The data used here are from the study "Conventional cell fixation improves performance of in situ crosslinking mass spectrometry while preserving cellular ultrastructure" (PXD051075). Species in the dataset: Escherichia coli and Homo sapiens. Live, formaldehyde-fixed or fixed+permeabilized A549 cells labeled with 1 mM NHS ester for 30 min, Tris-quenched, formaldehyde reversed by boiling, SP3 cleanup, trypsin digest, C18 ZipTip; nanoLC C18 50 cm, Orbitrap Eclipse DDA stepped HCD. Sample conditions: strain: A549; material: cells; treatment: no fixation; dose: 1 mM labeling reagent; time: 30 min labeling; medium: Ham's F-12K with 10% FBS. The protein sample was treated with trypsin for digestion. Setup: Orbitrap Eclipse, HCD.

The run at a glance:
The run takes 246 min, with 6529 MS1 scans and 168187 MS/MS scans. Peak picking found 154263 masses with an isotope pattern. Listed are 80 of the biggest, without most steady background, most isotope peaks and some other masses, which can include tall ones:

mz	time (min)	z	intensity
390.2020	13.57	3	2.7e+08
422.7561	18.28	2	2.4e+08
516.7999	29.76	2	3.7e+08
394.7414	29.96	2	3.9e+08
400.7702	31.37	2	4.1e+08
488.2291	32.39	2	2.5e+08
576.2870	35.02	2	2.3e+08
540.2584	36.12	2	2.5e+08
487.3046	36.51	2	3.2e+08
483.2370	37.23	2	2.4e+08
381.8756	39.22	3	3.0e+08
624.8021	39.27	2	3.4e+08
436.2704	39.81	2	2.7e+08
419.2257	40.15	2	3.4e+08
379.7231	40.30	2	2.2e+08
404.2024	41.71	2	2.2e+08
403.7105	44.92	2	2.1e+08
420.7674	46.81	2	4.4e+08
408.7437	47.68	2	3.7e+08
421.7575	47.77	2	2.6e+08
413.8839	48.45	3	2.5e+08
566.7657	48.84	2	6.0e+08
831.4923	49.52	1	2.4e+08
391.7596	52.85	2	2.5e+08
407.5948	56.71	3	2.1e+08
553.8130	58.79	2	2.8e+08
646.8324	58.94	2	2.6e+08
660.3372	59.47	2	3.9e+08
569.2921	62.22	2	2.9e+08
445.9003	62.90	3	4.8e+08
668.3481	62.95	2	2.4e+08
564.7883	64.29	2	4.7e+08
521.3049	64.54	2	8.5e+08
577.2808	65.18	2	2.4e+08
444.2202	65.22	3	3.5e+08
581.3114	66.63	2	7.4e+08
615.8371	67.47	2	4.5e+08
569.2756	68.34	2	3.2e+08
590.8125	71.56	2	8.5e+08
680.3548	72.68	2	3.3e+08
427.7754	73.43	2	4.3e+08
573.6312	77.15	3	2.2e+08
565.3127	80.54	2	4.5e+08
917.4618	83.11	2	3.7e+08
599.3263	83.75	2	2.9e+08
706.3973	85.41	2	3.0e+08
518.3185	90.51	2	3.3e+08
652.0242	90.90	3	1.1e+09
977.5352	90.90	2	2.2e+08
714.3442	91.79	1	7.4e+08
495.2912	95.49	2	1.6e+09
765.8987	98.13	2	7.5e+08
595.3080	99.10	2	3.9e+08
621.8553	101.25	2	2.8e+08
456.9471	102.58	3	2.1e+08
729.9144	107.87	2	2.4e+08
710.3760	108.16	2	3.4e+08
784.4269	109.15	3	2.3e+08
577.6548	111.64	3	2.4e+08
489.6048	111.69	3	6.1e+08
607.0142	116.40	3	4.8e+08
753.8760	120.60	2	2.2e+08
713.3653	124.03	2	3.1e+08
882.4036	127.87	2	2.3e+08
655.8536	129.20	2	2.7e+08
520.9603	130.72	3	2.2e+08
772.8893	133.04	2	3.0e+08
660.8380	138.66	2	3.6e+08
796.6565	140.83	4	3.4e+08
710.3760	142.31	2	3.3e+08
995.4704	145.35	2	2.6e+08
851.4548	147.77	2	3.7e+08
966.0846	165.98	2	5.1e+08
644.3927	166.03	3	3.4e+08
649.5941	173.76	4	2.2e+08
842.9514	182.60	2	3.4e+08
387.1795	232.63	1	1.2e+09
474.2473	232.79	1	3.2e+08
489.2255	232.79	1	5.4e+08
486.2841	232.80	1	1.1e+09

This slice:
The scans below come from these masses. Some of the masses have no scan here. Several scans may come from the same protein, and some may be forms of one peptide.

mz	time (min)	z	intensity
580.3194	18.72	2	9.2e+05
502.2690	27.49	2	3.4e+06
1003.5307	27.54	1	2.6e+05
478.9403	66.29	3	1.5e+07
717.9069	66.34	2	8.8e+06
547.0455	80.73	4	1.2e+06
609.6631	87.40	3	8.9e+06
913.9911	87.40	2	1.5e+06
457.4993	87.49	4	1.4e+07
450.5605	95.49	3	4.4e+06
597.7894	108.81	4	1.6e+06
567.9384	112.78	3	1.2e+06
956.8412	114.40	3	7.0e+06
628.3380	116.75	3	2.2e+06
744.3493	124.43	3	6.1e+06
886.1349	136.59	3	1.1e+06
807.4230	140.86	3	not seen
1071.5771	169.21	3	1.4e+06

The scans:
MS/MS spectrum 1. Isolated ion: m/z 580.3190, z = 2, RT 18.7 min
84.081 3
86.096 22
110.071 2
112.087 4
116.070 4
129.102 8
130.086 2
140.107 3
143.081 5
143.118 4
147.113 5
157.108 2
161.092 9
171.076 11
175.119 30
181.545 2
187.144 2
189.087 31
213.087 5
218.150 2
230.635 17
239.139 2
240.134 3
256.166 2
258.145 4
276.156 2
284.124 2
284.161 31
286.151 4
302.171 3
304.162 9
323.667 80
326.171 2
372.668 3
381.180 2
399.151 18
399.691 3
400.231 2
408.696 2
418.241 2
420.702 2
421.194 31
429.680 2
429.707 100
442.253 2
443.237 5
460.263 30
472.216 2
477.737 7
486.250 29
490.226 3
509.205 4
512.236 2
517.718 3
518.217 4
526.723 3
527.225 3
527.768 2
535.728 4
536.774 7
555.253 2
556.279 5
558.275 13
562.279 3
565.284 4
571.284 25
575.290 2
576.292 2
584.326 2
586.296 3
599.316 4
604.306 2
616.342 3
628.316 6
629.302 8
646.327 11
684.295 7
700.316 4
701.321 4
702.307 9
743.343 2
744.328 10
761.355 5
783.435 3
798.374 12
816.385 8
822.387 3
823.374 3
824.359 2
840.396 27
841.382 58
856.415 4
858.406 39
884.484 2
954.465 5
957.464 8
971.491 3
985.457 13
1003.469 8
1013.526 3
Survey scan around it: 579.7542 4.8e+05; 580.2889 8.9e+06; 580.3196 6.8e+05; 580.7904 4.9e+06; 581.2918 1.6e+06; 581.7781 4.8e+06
Assigned peaks:
147.113  y1 +K
276.156  y2 +E
286.151  b2 +RE
599.316  b5 +ALE
783.435  b6 +K[+56.0262]
884.484  b7 +T
1013.526  b8 +E
129.102  y1-H2O
130.086  y1-NH3
258.145  y2-H2O
84.081  K-NH3 immonium
86.096  L/I immonium
112.087  R-NH3 immonium
Assignment: REALEK[+56.0262]TEK [40%]
Source protein: Alpha-actinin-4 (ACTN4, O43707), if the peptide is right

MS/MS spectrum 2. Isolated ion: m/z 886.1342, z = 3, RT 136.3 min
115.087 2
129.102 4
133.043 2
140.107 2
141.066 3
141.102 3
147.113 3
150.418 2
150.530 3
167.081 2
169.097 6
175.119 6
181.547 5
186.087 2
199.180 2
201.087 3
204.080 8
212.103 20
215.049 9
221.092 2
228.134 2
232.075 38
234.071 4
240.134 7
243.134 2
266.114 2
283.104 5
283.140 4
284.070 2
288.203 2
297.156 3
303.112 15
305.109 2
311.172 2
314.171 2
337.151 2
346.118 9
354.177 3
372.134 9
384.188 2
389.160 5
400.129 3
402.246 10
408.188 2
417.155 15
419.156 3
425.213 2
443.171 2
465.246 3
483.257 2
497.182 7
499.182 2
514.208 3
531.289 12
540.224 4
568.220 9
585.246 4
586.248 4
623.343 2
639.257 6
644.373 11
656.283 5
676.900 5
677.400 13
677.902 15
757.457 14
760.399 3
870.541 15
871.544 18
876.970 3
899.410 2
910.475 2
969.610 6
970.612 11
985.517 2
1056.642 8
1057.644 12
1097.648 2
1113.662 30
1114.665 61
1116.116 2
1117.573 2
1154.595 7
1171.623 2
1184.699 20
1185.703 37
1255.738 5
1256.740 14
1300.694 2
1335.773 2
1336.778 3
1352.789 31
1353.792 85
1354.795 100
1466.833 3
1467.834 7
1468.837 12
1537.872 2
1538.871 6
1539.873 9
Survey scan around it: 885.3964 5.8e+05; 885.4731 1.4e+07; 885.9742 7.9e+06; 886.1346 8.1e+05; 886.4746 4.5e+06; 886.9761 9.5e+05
Assigned peaks:
147.113  y1 +K
623.343  y5
760.399  y6 +H
1300.694  y11
1171.623  y19++
201.087  b2 +EA
314.171  b3 +L
985.517  b8
129.102  y1-H2O
Assignment: EALEKTEK[+56.0262]QLEAIDQLHLEYAK selected as M+1 [20%] / EALEK[+56.0262]TEKQLEAIDQLHLEYAK selected as M+1 [5%]
The doubt is over which residue is modified.
Source protein: Alpha-actinin-4 (ACTN4, O43707), if the peptide is right

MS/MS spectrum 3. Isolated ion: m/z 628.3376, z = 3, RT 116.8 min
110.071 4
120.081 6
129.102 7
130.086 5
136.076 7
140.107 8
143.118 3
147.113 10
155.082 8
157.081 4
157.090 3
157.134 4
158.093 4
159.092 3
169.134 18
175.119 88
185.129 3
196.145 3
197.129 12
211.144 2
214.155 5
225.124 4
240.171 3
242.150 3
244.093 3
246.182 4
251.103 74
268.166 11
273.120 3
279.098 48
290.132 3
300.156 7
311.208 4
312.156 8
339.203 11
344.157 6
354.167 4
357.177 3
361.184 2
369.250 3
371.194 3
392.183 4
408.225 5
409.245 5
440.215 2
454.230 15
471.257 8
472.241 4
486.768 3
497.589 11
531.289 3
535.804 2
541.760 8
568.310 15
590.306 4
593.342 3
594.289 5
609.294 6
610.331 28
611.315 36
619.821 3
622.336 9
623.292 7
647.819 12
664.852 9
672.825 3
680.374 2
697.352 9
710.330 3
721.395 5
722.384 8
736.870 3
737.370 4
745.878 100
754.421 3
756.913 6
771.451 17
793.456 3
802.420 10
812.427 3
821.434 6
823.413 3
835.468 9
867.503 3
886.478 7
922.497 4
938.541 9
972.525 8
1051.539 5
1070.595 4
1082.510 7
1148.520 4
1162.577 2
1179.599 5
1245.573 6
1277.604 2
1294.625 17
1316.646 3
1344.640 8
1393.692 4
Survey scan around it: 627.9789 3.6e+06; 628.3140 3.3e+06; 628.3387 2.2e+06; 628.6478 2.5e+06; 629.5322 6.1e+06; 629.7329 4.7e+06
Assigned peaks:
175.119  y1 +R
593.342  y4 +YAK[+56.0262]
722.384  y5 +E
835.468  y6 +L
972.525  y7 +H
486.768  y7++
664.852  y10++ +DQL
721.395  y11++ +I
756.913  y12++ +A
821.434  y13++ +E
242.150  b2 +QL
371.194  b3 +E
158.093  y1-NH3
812.427  y13-H2O++
225.124  b2-NH3
354.167  b3-NH3
214.155  a2
622.336  parent-H2O+++
300.156  internal-AID
357.177  internal-IDQ
110.071  H immonium
136.076  Y immonium
Assignment: QLEAIDQLHLEYAK[+56.0262]R [80%]
Source protein: Alpha-actinin-4 (ACTN4, O43707), if the peptide is right

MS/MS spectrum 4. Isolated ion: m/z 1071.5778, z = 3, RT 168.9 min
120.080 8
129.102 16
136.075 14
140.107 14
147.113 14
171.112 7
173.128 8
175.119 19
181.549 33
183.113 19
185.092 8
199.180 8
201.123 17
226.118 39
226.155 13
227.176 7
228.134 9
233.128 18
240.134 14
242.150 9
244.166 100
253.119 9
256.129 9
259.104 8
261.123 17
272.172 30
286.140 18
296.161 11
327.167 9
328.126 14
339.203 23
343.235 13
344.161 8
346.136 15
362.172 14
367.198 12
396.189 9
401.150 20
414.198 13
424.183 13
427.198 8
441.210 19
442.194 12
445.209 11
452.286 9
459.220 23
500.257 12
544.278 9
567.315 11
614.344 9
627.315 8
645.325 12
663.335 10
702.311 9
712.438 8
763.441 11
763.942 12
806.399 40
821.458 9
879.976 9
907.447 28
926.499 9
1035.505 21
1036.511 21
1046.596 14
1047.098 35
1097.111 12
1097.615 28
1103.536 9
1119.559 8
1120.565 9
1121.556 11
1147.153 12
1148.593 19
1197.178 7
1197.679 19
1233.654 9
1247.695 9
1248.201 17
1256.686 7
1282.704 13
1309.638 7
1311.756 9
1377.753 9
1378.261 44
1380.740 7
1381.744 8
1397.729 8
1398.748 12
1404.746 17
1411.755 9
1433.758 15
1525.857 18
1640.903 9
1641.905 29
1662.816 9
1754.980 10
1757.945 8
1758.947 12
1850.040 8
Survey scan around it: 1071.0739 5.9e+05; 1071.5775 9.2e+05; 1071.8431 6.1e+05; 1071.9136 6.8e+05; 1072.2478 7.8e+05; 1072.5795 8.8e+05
Assigned peaks:
147.113  y1 +K
244.166  y2 +P
343.235  y3 +V
712.438  y6 +QQL
1311.756  y10
763.942  y12++ +SK
1640.903  y13 +N
1046.596  y17++
1097.111  y18++ +T
1197.178  y20++ +TV
1247.695  y21++ +T
1377.753  y23++ +PY
201.123  b2 +LS
459.220  b5 +GSN
1121.556  b11
129.102  y1-H2O
226.155  y2-H2O
1850.040  y15-NH3
183.113  b2-H2O
240.134  b3-H2O
327.167  b4-H2O
441.210  b5-H2O
442.194  b5-NH3
702.311  b7-NH3
1103.536  b11-H2O
173.128  a2
259.104  internal-GSN
339.203  internal-PQI
344.161  internal-PYT-H2O
346.136  internal-SGSN
362.172  internal-PYT
452.286  internal-PQII
663.335  internal-PYTTVT
136.075  Y immonium
1097.615  y18++ isotope
1197.679  y20++ isotope
1248.201  y21++ isotope
Assignment: LSGSNPYTTVTPQIINSKWEK[+57.0215]VQQLVPK [35%]
Source protein: Alpha-actinin-4 (ACTN4, O43707), if the peptide is right

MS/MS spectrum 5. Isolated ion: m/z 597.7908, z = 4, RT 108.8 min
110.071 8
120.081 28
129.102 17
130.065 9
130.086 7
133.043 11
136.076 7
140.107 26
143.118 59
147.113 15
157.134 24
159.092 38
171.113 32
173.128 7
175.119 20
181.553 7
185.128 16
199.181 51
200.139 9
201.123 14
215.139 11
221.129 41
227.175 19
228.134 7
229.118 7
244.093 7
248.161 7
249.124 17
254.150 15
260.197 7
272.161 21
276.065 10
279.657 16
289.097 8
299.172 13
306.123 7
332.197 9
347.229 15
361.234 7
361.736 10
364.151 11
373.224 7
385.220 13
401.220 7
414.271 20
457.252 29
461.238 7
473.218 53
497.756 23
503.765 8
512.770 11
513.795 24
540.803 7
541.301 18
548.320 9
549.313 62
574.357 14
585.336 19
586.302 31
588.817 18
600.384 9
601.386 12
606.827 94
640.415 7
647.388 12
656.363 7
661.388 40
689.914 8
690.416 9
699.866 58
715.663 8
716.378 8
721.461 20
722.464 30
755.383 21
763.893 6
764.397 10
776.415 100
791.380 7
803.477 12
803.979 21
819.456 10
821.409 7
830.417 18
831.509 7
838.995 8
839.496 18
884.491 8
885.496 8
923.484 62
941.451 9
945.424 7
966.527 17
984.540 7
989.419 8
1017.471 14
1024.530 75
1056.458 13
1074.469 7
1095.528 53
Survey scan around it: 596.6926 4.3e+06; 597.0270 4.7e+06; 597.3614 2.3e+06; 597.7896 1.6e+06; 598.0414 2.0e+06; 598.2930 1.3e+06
Assigned peaks:
175.119  y1 +R
656.363  y5
457.252  y8++ +GSL
513.795  y9++ +L
549.313  y10++ +A
606.827  y11++ +D
699.866  y12++ +W
763.893  y13++ +Q
821.409  y14++ +D
289.097  b2 +C[+57.0215]Q
473.218  b3 +K[+56.0262]
586.302  b4 +I
989.419  b7 +C[+57.0215]DQ
540.803  y10-NH3++
755.383  y13-NH3++
133.043  a1
110.071  H immonium
159.092  W immonium
541.301  y10-NH3++ isotope
764.397  y13++ isotope
Assignment: C[+57.0215]QK[+56.0262]IC[+57.0215]DQWDALGSLTHSRR selected as M+1 [90%]
Source protein: Alpha-actinin-4 (ACTN4, O43707)

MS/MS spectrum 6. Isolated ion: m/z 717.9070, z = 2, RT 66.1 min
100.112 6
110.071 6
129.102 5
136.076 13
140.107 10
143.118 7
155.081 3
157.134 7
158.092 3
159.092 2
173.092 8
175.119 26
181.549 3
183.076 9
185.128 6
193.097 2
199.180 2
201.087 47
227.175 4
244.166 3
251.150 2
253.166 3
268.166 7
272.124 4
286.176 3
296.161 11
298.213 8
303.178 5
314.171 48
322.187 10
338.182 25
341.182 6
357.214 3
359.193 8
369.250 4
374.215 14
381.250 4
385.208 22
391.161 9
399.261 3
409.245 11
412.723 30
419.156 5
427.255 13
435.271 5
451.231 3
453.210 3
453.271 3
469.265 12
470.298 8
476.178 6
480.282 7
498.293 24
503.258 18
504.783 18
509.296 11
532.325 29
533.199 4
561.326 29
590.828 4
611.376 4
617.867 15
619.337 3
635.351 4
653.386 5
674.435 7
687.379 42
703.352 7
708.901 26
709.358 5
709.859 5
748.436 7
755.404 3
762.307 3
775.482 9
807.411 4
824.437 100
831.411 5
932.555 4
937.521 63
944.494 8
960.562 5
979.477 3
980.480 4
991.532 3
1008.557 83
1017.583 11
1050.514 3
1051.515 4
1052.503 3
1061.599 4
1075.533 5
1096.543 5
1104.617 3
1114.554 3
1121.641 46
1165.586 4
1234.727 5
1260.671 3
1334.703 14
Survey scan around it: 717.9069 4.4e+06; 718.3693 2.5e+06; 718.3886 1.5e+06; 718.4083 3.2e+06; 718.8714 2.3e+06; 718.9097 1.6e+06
Assigned peaks:
175.119  y1 +R
303.178  y2 +Q
374.215  y3 +A
503.258  y4 +E
687.379  y5 +K[+56.0262]
824.437  y6 +H
412.723  y6++
937.521  y7 +I
469.265  y7++
1008.557  y8 +A
504.783  y8++
1121.641  y9 +L
561.326  y9++
1234.727  y10 +I
617.867  y10++
653.386  y11++ +A
201.087  b2 +EA
314.171  b3 +I
427.255  b4 +L
498.293  b5 +A
611.376  b6 +I
748.436  b7 +H
932.555  b8 +K[+56.0262]
1061.599  b9 +E
158.092  y1-NH3
807.411  y6-NH3
991.532  y8-NH3
1104.617  y9-NH3
183.076  b2-H2O
296.161  b3-H2O
409.245  b4-H2O
480.282  b5-H2O
173.092  a2
286.176  a3
399.261  a4
470.298  a5
708.901  parent-H2O++
157.134  internal-AI-CO
185.128  internal-AI
199.180  internal-IL-CO
227.175  internal-IL
251.150  internal-IH
298.213  internal-AIL
322.187  internal-HK[+56.0262]
369.250  internal-AILA
385.208  internal-K[+56.0262]EA
435.271  internal-IHK[+56.0262]
451.231  internal-HK[+56.0262]E
110.071  H immonium
Assignment: EAILAIHK[+56.0262]EAQR [90%]
Source protein: Alpha-actinin-4 (ACTN4, O43707)

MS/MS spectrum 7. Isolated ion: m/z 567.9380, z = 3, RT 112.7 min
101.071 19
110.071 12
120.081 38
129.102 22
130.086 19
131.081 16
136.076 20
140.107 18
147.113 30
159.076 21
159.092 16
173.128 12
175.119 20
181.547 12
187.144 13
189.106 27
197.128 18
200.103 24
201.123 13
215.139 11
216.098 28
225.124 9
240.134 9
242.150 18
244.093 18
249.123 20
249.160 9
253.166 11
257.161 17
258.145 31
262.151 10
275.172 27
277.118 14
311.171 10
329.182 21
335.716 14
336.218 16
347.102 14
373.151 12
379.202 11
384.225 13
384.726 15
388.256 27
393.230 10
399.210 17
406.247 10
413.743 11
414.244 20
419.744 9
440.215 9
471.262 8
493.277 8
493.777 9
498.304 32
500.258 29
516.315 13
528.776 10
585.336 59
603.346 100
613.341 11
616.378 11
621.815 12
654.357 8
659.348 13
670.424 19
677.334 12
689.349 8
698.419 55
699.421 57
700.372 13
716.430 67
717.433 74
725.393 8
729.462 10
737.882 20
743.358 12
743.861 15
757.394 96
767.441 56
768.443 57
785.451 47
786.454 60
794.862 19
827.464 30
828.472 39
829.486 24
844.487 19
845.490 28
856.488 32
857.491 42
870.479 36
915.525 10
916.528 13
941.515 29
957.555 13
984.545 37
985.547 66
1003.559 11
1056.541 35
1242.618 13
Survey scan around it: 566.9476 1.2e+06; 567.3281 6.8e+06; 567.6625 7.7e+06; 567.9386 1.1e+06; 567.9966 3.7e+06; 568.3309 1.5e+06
Assigned peaks:
175.119  y1 +R
262.151  y2 +S
399.210  y3 +H
500.258  y4 +T
613.341  y5 +L
700.372  y6 +S
757.394  y7 +G
379.202  y7++
870.479  y8 +L
941.515  y9 +A
471.262  y9++
1056.541  y10 +D
528.776  y10++
1242.618  y11 +W
621.815  y11++
743.358  y13++ +DQ
794.862  y14++ +C
677.334  y12-NH3++
189.106  a2
101.071  Q immonium
110.071  H immonium
159.092  W immonium
743.861  y13++ isotope
Assignment: ICDQWDALGSLTHSR [99%]
Source protein: Alpha-actinin-4 (ACTN4, O43707)

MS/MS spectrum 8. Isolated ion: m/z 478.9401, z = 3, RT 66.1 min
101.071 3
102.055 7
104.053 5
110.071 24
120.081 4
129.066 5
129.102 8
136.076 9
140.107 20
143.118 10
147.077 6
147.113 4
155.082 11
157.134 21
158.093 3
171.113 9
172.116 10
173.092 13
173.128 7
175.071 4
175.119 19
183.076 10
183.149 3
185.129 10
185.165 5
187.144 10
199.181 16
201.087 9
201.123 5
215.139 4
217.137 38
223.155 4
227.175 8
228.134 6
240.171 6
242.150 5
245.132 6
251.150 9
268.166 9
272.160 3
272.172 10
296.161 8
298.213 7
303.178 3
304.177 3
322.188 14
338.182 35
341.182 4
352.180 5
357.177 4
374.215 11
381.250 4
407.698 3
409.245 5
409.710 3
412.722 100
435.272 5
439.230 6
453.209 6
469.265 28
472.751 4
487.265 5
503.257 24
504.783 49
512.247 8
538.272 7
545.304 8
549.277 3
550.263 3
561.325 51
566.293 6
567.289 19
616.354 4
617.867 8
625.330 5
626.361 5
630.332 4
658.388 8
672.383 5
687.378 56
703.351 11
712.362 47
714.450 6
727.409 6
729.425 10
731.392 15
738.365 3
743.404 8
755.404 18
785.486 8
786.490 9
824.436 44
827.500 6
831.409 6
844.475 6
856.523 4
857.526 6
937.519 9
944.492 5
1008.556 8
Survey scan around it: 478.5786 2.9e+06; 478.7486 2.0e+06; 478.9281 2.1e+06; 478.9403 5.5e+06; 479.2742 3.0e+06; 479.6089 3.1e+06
Same neutral mass as scan 6, in a different charge state and at about the same time. Recurring here: that scan's y6, y6++, y7, y7++, y8, y8++, y9++ and y10++.
Assigned peaks:
175.119  y1 +R
303.178  y2 +Q
374.215  y3 +A
503.257  y4 +E
687.378  y5 +K[+56.0262]
824.436  y6 +H
412.722  y6++
937.519  y7 +I
469.265  y7++
1008.556  y8 +A
504.783  y8++
561.325  y9++ +L
617.867  y10++ +I
201.087  b2 +EA
158.093  y1-NH3
183.076  b2-H2O
296.161  b3-H2O
409.245  b4-H2O
102.055  a1
173.092  a2
157.134  internal-AI-CO
185.129  internal-AI
199.181  internal-IL-CO
223.155  internal-IH-CO
227.175  internal-IL
251.150  internal-IH
298.213  internal-AIL
322.188  internal-HK[+56.0262]
435.272  internal-IHK[+56.0262]
101.071  Q immonium
110.071  H immonium
Assignment: EAILAIHK[+56.0262]EAQR [90%]
Source protein: Alpha-actinin-4 (ACTN4, O43707)

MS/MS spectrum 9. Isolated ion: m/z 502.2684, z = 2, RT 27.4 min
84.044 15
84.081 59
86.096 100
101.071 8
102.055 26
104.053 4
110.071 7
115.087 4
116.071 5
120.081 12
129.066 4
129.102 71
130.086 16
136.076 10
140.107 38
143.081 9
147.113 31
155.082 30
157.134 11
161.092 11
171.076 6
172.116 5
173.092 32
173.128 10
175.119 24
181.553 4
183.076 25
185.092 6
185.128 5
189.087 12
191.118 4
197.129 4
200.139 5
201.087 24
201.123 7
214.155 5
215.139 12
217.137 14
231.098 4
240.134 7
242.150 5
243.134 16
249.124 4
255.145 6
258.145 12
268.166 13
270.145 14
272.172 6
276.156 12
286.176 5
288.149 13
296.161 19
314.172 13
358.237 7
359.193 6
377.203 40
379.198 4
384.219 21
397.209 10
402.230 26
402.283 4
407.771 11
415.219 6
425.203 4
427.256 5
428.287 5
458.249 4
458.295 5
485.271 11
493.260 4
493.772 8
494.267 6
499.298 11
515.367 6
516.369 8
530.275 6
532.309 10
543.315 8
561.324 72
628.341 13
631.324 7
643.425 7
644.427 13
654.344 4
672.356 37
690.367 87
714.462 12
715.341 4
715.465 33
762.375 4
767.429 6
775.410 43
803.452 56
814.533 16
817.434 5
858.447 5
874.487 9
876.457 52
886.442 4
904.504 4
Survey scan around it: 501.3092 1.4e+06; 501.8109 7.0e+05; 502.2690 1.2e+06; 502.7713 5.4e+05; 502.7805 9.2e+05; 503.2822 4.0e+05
Assigned peaks:
147.113  y1 +K
276.156  y2 +E
377.203  y3 +T
561.324  y4 +K[+56.0262]
690.367  y5 +E
803.452  y6 +L
402.230  y6++
874.487  y7 +A
201.087  b2 +EA
314.172  b3 +L
129.102  y1-H2O
130.086  y1-NH3
258.145  y2-H2O
359.193  y3-H2O
543.315  y4-H2O
672.356  y5-H2O
183.076  b2-H2O
296.161  b3-H2O
425.203  b4-H2O
102.055  a1
173.092  a2
286.176  a3
493.260  parent-H2O++
157.134  internal-AL-CO
185.128  internal-AL
215.139  internal-LE-CO
231.098  internal-TE
243.134  internal-LE
397.209  internal-EK[+56.0262]T-H2O
415.219  internal-EK[+56.0262]T
427.256  internal-LEK[+56.0262]
84.044  E-H2O immonium
84.081  K-NH3 immonium
86.096  L/I immonium
Assignment: EALEK[+56.0262]TEK [90%]
Source protein: Alpha-actinin-4 (ACTN4, O43707)

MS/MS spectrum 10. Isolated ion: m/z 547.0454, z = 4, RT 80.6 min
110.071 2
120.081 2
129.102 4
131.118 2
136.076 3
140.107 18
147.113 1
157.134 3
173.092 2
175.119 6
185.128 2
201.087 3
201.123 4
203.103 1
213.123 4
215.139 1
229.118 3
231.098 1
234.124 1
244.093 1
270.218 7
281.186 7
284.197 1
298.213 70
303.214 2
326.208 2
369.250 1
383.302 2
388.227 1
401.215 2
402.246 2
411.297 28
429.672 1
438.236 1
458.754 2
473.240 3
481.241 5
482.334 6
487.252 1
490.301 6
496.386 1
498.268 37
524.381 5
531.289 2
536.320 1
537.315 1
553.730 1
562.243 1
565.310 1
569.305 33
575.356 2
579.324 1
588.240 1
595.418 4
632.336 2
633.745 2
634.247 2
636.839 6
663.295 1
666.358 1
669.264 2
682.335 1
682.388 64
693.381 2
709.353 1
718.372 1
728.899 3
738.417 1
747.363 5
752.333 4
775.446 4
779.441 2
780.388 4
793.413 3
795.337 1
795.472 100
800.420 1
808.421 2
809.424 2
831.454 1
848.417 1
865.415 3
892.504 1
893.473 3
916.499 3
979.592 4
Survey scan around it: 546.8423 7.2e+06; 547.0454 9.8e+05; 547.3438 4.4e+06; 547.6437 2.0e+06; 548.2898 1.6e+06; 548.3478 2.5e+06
Assigned peaks:
175.119  y1 +R
303.214  y2 +K
537.315  y4 +YA
666.358  y5 +E
779.441  y6 +L
916.499  y7 +H
458.754  y7++
579.324  y9++ +QL
636.839  y10++ +D
693.381  y11++ +I
728.899  y12++ +A
793.413  y13++ +E
231.098  b2 +TE
487.252  b4 +KQ
800.420  b7 +LEA
203.103  a2
110.071  H immonium
136.076  Y immonium
Assignment: TEKQLEAIDQLHLEYAKR [90%]
Source protein: Alpha-actinin-4 (ACTN4, O43707)
Probable co-eluting peptide: KYAVLYQPLFDKR, 3+, precursor 547.64. Ions: y4 565.310, b5 575.356, b6 738.417, y6 775.446

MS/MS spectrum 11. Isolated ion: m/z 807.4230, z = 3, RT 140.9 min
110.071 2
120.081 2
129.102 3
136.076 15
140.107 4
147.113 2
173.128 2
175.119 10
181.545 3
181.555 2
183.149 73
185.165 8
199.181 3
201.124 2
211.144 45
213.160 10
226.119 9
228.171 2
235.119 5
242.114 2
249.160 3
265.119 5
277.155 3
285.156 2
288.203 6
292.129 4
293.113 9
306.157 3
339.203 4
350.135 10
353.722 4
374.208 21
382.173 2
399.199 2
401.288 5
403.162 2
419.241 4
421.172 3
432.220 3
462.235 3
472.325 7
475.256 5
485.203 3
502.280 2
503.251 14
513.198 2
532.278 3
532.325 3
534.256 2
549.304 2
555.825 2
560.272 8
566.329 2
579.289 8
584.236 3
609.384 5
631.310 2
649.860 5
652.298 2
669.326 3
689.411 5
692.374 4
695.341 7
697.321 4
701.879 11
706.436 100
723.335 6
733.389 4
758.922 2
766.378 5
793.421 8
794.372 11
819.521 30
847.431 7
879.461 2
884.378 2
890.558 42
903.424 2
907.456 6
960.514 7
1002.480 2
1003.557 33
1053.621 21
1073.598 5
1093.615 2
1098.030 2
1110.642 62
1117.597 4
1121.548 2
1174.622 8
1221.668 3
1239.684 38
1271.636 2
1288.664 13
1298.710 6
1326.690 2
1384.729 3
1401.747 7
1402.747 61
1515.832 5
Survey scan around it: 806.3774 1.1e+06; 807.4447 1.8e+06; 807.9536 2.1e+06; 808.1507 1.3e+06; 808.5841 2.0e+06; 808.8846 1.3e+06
Assigned peaks:
733.389  y5
847.431  y6 +N
960.514  y7 +I
1073.598  y8 +I
1298.710  y10 +PQ
649.860  y10++
201.124  b2 +LS
1121.548  b11
903.424  b9-H2O
1002.480  b10-H2O
173.128  a2
136.076  Y immonium
Assignment: LSGSNPYTTVTPQIINSKWEK[+56.0262] selected as M+1 [30%] / LSGSNPYTTVTPQIINSK[+56.0262]WEK selected as M+1 [10%]
The doubt is over which residue is modified.
Source protein: Alpha-actinin-4 (ACTN4, O43707), if the peptide is right

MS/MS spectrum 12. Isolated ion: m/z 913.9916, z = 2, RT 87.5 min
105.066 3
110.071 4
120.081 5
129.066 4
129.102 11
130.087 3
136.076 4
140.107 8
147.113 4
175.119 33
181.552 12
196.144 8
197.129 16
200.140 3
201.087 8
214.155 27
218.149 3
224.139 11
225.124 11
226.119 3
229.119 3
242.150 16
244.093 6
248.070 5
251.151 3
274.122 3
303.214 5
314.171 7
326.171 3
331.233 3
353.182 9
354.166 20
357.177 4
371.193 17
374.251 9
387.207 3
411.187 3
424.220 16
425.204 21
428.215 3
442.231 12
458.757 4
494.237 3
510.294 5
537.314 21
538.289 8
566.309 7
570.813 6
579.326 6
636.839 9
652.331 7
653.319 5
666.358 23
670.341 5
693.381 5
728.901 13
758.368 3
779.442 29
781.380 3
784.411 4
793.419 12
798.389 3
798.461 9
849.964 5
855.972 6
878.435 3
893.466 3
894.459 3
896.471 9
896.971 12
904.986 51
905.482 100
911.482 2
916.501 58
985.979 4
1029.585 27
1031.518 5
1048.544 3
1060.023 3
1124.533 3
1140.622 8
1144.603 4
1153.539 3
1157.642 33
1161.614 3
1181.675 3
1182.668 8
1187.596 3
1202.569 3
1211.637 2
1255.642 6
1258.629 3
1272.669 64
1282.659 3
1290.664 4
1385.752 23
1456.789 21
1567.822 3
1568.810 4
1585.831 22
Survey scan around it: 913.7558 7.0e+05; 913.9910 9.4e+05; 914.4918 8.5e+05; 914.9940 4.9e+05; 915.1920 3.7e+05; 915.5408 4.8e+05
Relative to scan 10, this peptide measures about 358.18 Da lighter. Shared peaks include that scan's y6, y7, y7++, y9++, y10++, y11++, y12++ and y13++. Moved by the same mass: scan 10's b7 to 442.231 (b4 here).
Assigned peaks:
175.119  y1 +R
303.214  y2 +K
374.251  y3 +A
537.314  y4 +Y
666.358  y5 +E
779.442  y6 +L
916.501  y7 +H
458.757  y7++
1029.585  y8 +L
1157.642  y9 +Q
579.326  y9++
1272.669  y10 +D
636.839  y10++
1385.752  y11 +I
693.381  y11++
1456.789  y12 +A
728.901  y12++
1585.831  y13 +E
793.419  y13++
849.964  y14++ +L
242.150  b2 +QL
371.193  b3 +E
442.231  b4 +A
670.341  b6 +ID
911.482  b8 +QL
1048.544  b9 +H
1290.664  b11 +LE
1140.622  y9-NH3
570.813  y9-NH3++
1255.642  y10-NH3
1567.822  y13-H2O
1568.810  y13-NH3
784.411  y13-H2O++
224.139  b2-H2O
225.124  b2-NH3
353.182  b3-H2O
354.166  b3-NH3
424.220  b4-H2O
425.204  b4-NH3
538.289  b5-NH3
652.331  b6-H2O
653.319  b6-NH3
781.380  b7-NH3
893.466  b8-H2O
894.459  b8-NH3
1031.518  b9-NH3
1144.603  b10-NH3
214.155  a2
904.986  parent-H2O++
905.482  parent-NH3++
200.140  internal-AK
201.087  internal-EA
229.119  internal-ID
244.093  internal-DQ
251.151  internal-LH
314.171  internal-LEA
357.177  internal-IDQ
428.215  internal-AIDQ
494.237  internal-DQLH
110.071  H immonium
136.076  Y immonium
Assignment: QLEAIDQLHLEYAKR [99%]
Source protein: Alpha-actinin-4 (ACTN4, O43707)

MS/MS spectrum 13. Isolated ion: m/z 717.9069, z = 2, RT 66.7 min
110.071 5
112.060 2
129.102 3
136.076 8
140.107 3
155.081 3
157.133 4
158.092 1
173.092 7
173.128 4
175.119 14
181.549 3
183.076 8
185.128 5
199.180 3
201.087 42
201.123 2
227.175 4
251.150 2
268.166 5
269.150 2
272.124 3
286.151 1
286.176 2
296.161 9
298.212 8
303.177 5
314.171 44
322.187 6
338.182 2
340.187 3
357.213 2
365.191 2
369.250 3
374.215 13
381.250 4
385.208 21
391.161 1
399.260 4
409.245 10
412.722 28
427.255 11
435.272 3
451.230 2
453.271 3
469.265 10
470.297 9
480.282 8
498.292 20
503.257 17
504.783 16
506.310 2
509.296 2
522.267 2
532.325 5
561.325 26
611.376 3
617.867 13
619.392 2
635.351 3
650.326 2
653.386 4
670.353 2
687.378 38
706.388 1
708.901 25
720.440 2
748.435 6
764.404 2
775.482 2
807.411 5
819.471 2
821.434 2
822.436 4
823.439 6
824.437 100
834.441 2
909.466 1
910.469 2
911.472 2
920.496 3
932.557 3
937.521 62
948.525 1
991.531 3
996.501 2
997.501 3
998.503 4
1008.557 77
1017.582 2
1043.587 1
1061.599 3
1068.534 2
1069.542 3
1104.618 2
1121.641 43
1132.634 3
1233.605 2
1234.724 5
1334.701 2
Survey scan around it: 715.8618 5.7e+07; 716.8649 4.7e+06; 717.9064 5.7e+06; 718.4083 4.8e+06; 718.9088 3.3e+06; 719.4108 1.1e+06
Same precursor as scan 6. Shared peaks include that scan's y7++, y8, y8++, y9, y9++, y10, y10++ and y11++.
Assigned peaks:
175.119  y1 +R
303.177  y2 +Q
374.215  y3 +A
503.257  y4 +E
687.378  y5 +K[+56.0262]
824.437  y6 +H
412.722  y6++
937.521  y7 +I
469.265  y7++
1008.557  y8 +A
504.783  y8++
1121.641  y9 +L
561.325  y9++
1234.724  y10 +I
617.867  y10++
653.386  y11++ +A
201.087  b2 +EA
314.171  b3 +I
427.255  b4 +L
498.292  b5 +A
611.376  b6 +I
748.435  b7 +H
932.557  b8 +K[+56.0262]
1061.599  b9 +E
1132.634  b10 +A
158.092  y1-NH3
286.151  y2-NH3
670.353  y5-NH3
807.411  y6-NH3
920.496  y7-NH3
991.531  y8-NH3
1104.618  y9-NH3
183.076  b2-H2O
296.161  b3-H2O
409.245  b4-H2O
480.282  b5-H2O
1043.587  b9-H2O
173.092  a2
286.176  a3
399.260  a4
470.297  a5
720.440  a7
708.901  parent-H2O++
157.133  internal-AI-CO
185.128  internal-AI
199.180  internal-IL-CO
227.175  internal-IL
251.150  internal-IH
298.212  internal-AIL
322.187  internal-HK[+56.0262]
369.250  internal-AILA
385.208  internal-K[+56.0262]EA
435.272  internal-IHK[+56.0262]
451.230  internal-HK[+56.0262]E
506.310  internal-AIHK[+56.0262]
522.267  internal-HK[+56.0262]EA
110.071  H immonium
Assignment: EAILAIHK[+56.0262]EAQR [90%]
Source protein: Alpha-actinin-4 (ACTN4, O43707)

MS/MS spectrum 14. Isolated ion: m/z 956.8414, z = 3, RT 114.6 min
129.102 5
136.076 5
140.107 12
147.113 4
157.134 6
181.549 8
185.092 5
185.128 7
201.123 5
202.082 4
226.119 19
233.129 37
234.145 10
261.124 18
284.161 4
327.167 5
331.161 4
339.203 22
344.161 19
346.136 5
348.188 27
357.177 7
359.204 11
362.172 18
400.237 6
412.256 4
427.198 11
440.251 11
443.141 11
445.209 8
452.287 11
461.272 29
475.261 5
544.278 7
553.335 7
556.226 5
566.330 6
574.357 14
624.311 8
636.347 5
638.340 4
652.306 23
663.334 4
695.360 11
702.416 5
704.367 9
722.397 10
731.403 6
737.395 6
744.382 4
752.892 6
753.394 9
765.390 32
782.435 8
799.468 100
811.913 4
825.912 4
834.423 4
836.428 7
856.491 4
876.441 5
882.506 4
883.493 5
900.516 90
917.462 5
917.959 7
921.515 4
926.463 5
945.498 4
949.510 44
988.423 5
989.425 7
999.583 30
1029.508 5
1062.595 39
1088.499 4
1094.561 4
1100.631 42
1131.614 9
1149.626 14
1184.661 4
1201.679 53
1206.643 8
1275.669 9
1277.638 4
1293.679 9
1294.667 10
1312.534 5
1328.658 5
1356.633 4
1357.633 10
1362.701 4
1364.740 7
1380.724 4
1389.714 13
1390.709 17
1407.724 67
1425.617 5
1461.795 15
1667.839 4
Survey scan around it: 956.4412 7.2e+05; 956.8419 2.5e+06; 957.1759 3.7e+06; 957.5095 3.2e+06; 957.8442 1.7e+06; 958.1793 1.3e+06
Assigned peaks:
147.113  y1 +K
234.145  y2 +S
348.188  y3 +N
461.272  y4 +I
574.357  y5 +I
702.416  y6 +Q
799.468  y7 +P
400.237  y7++
900.516  y8 +T
999.583  y9 +V
1100.631  y10 +T
1201.679  y11 +T
1364.740  y12 +Y
1461.795  y13 +P
731.403  y13++
185.128  b2 +IA
652.306  b6
765.390  b7 +I
949.510  b8 +K[+56.0262]
475.261  b8++
1062.595  b9 +L
1149.626  b10 +S
1206.643  b11 +G
1293.679  b12 +S
1407.724  b13 +N
704.367  b13++
752.892  b14++ +P
1667.839  b15 +Y
834.423  b15++
129.102  y1-H2O
331.161  y3-NH3
782.435  y7-NH3
882.506  y8-H2O
883.493  y8-NH3
1184.661  y11-NH3
722.397  y13-H2O++
1131.614  b10-H2O
1275.669  b12-H2O
638.340  b12-H2O++
1389.714  b13-H2O
1390.709  b13-NH3
695.360  b13-H2O++
744.382  b14-NH3++
825.912  b15-NH3++
876.441  b16-NH3++
926.463  b17-H2O++
157.134  a2
624.311  a6
737.395  a7
921.515  a8
201.123  internal-LS
202.082  internal-SN
226.119  internal-PQ
233.129  internal-PY-CO
261.124  internal-PY
327.167  internal-TPQ
339.203  internal-PQI
344.161  internal-PYT-H2O
346.136  internal-SGSN
362.172  internal-PYT
440.251  internal-TPQI
452.287  internal-PQII
566.330  internal-PQIIN
663.334  internal-PYTTVT
136.076  Y immonium
753.394  b14++ isotope
Assignment: IAESNHIK[+56.0262]LSGSNPYTTVTPQIINSK [90%]
Source protein: Alpha-actinin-4 (ACTN4, O43707)

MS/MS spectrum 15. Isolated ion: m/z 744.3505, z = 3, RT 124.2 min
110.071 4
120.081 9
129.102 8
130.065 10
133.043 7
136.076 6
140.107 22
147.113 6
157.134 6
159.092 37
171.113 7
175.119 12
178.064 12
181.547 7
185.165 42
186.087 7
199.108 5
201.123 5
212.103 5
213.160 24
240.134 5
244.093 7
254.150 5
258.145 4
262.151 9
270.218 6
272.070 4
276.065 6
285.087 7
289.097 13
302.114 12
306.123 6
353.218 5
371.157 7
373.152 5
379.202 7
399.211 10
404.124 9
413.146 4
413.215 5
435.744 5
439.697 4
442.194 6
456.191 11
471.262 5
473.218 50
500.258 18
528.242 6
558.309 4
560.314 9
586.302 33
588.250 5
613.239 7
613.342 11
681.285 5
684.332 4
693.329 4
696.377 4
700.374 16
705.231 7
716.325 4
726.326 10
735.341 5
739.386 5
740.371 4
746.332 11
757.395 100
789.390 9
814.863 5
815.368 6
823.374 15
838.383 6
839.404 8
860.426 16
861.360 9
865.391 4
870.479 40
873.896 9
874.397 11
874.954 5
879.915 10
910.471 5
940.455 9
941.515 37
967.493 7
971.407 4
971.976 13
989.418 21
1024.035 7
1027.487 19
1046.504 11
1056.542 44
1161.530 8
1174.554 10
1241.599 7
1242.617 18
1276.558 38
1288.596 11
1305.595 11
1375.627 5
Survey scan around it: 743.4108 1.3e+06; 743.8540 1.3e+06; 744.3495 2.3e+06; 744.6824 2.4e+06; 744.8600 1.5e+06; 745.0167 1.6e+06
Against scan 7, this peptide measures about 529.24 Da heavier. Shared peaks include that scan's y6, y7, y7++, y8, y9, y9++, y10 and y11.
Assigned peaks:
175.119  y1 +R
262.151  y2 +S
399.211  y3 +H
500.258  y4 +T
613.342  y5 +L
700.374  y6 +S
757.395  y7 +G
379.202  y7++
870.479  y8 +L
435.744  y8++
941.515  y9 +A
471.262  y9++
1056.542  y10 +D
1242.617  y11 +W
823.374  y14++ +C[+57.0215]DQ
879.915  y15++ +I
971.976  y16++ +K[+56.0262]
289.097  b2 +C[+57.0215]Q
473.218  b3 +K[+56.0262]
586.302  b4 +I
746.332  b5 +C[+57.0215]
861.360  b6 +D
989.418  b7 +Q
588.250  b8++ +W
681.285  b10++ +DA
739.386  y7-H2O
740.371  y7-NH3
814.863  y14-NH3++
1027.487  y17-NH3++
272.070  b2-NH3
456.191  b3-NH3
971.407  b7-H2O
133.043  a1
558.309  a4
171.113  internal-LG
201.123  internal-SL
240.134  internal-LGS-H2O
244.093  internal-DQ
258.145  internal-LGS
276.065  internal-C[+57.0215]D
302.114  internal-WD
373.152  internal-WDA
404.124  internal-C[+57.0215]DQ
110.071  H immonium
159.092  W immonium
815.368  y14-NH3++ isotope
Assignment: C[+57.0215]QK[+56.0262]IC[+57.0215]DQWDALGSLTHSR [90%]
Source protein: Alpha-actinin-4 (ACTN4, O43707)

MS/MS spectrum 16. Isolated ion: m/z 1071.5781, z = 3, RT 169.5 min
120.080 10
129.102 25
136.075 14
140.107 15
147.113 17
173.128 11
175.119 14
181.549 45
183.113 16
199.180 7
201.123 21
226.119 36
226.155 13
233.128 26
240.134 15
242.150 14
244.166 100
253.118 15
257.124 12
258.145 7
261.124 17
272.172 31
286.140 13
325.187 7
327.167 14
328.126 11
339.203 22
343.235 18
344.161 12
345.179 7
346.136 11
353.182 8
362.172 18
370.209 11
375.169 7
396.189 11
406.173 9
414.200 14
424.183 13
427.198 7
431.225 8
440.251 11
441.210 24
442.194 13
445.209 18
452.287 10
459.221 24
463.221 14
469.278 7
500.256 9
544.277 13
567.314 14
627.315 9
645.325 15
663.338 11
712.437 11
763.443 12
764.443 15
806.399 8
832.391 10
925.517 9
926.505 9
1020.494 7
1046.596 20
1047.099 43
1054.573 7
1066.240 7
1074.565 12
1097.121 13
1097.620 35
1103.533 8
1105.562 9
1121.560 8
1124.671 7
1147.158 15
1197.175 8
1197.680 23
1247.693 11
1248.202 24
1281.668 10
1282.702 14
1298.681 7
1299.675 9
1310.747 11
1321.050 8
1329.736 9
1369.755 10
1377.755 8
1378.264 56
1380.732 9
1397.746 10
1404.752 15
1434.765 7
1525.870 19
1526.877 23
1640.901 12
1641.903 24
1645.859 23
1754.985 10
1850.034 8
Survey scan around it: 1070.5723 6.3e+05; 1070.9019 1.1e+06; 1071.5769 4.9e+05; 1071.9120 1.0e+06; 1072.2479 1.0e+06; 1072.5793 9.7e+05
Assigned peaks:
147.113  y1 +K
244.166  y2 +P
343.235  y3 +V
712.437  y6 +QQL
1526.877  y12
1640.901  y13 +N
1046.596  y17++
1097.121  y18++ +T
1197.175  y20++ +TV
1247.693  y21++ +T
1377.755  y23++ +PY
1434.765  y24++ +N
201.123  b2 +LS
258.145  b3 +G
345.179  b4 +S
459.221  b5 +N
1020.494  b10
1121.560  b11 +T
129.102  y1-H2O
226.155  y2-H2O
1850.034  y15-NH3
925.517  y15-NH3++
183.113  b2-H2O
240.134  b3-H2O
327.167  b4-H2O
441.210  b5-H2O
442.194  b5-NH3
1103.533  b11-H2O
173.128  a2
431.225  a5
339.203  internal-PQI
344.161  internal-PYT-H2O
346.136  internal-SGSN
362.172  internal-PYT
370.209  internal-QQL
375.169  internal-NPY
440.251  internal-TPQI
452.287  internal-PQII
463.221  internal-PYTT
469.278  internal-QIIN
663.338  internal-PYTTVT
136.075  Y immonium
1047.099  y17++ isotope
1248.202  y21++ isotope
1641.903  y13 isotope
Assignment: LSGSNPYTTVTPQIINSKWEK[+57.0215]VQQLVPK [35%] / LSGSNPYTTVTPQIINSK[+57.0215]WEKVQQLVPK [30%]
The doubt is over which residue is modified.
Source protein: Alpha-actinin-4 (ACTN4, O43707), if the peptide is right

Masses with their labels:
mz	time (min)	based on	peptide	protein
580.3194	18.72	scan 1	REALEK[+56.0262]TEK (only a guess)	ACTN4, if the peptide is right
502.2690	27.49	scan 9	EALEK[+56.0262]TEK	ACTN4
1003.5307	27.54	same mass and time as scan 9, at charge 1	EALEK[+56.0262]TEK	ACTN4
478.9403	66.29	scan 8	EAILAIHK[+56.0262]EAQR	ACTN4
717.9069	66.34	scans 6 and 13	EAILAIHK[+56.0262]EAQR	ACTN4
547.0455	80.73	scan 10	TEKQLEAIDQLHLEYAKR	ACTN4
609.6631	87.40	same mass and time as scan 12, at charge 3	QLEAIDQLHLEYAKR	ACTN4
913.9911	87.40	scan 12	QLEAIDQLHLEYAKR	ACTN4
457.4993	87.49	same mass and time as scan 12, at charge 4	QLEAIDQLHLEYAKR	ACTN4
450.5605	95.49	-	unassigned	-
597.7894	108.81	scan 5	C[+57.0215]QK[+56.0262]IC[+57.0215]DQWDALGSLTHSRR selected as M+1	ACTN4
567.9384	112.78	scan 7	ICDQWDALGSLTHSR	ACTN4
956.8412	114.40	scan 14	IAESNHIK[+56.0262]LSGSNPYTTVTPQIINSK	ACTN4
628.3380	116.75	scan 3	QLEAIDQLHLEYAK[+56.0262]R (uncertain)	ACTN4, if the peptide is right
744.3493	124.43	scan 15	C[+57.0215]QK[+56.0262]IC[+57.0215]DQWDALGSLTHSR	ACTN4
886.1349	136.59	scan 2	EALEKTEK[+56.0262]QLEAIDQLHLEYAK selected as M+1 (only a guess)	ACTN4, if the peptide is right
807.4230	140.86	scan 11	LSGSNPYTTVTPQIINSKWEK[+56.0262] selected as M+1 (only a guess)	ACTN4, if the peptide is right
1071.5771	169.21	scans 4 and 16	LSGSNPYTTVTPQIINSKWEK[+57.0215]VQQLVPK (only a guess)	ACTN4, if the peptide is right

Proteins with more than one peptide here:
- Scans 5, 6, 7, 8, 9, 10, 12, 13, 14 and 15: 8 peptides of Alpha-actinin-4 (ACTN4, O43707). These scans cover residues 495-536 and 585-622 of its 911 residues. Scans 1, 2, 3, 4, 11 and 16 may belong here too.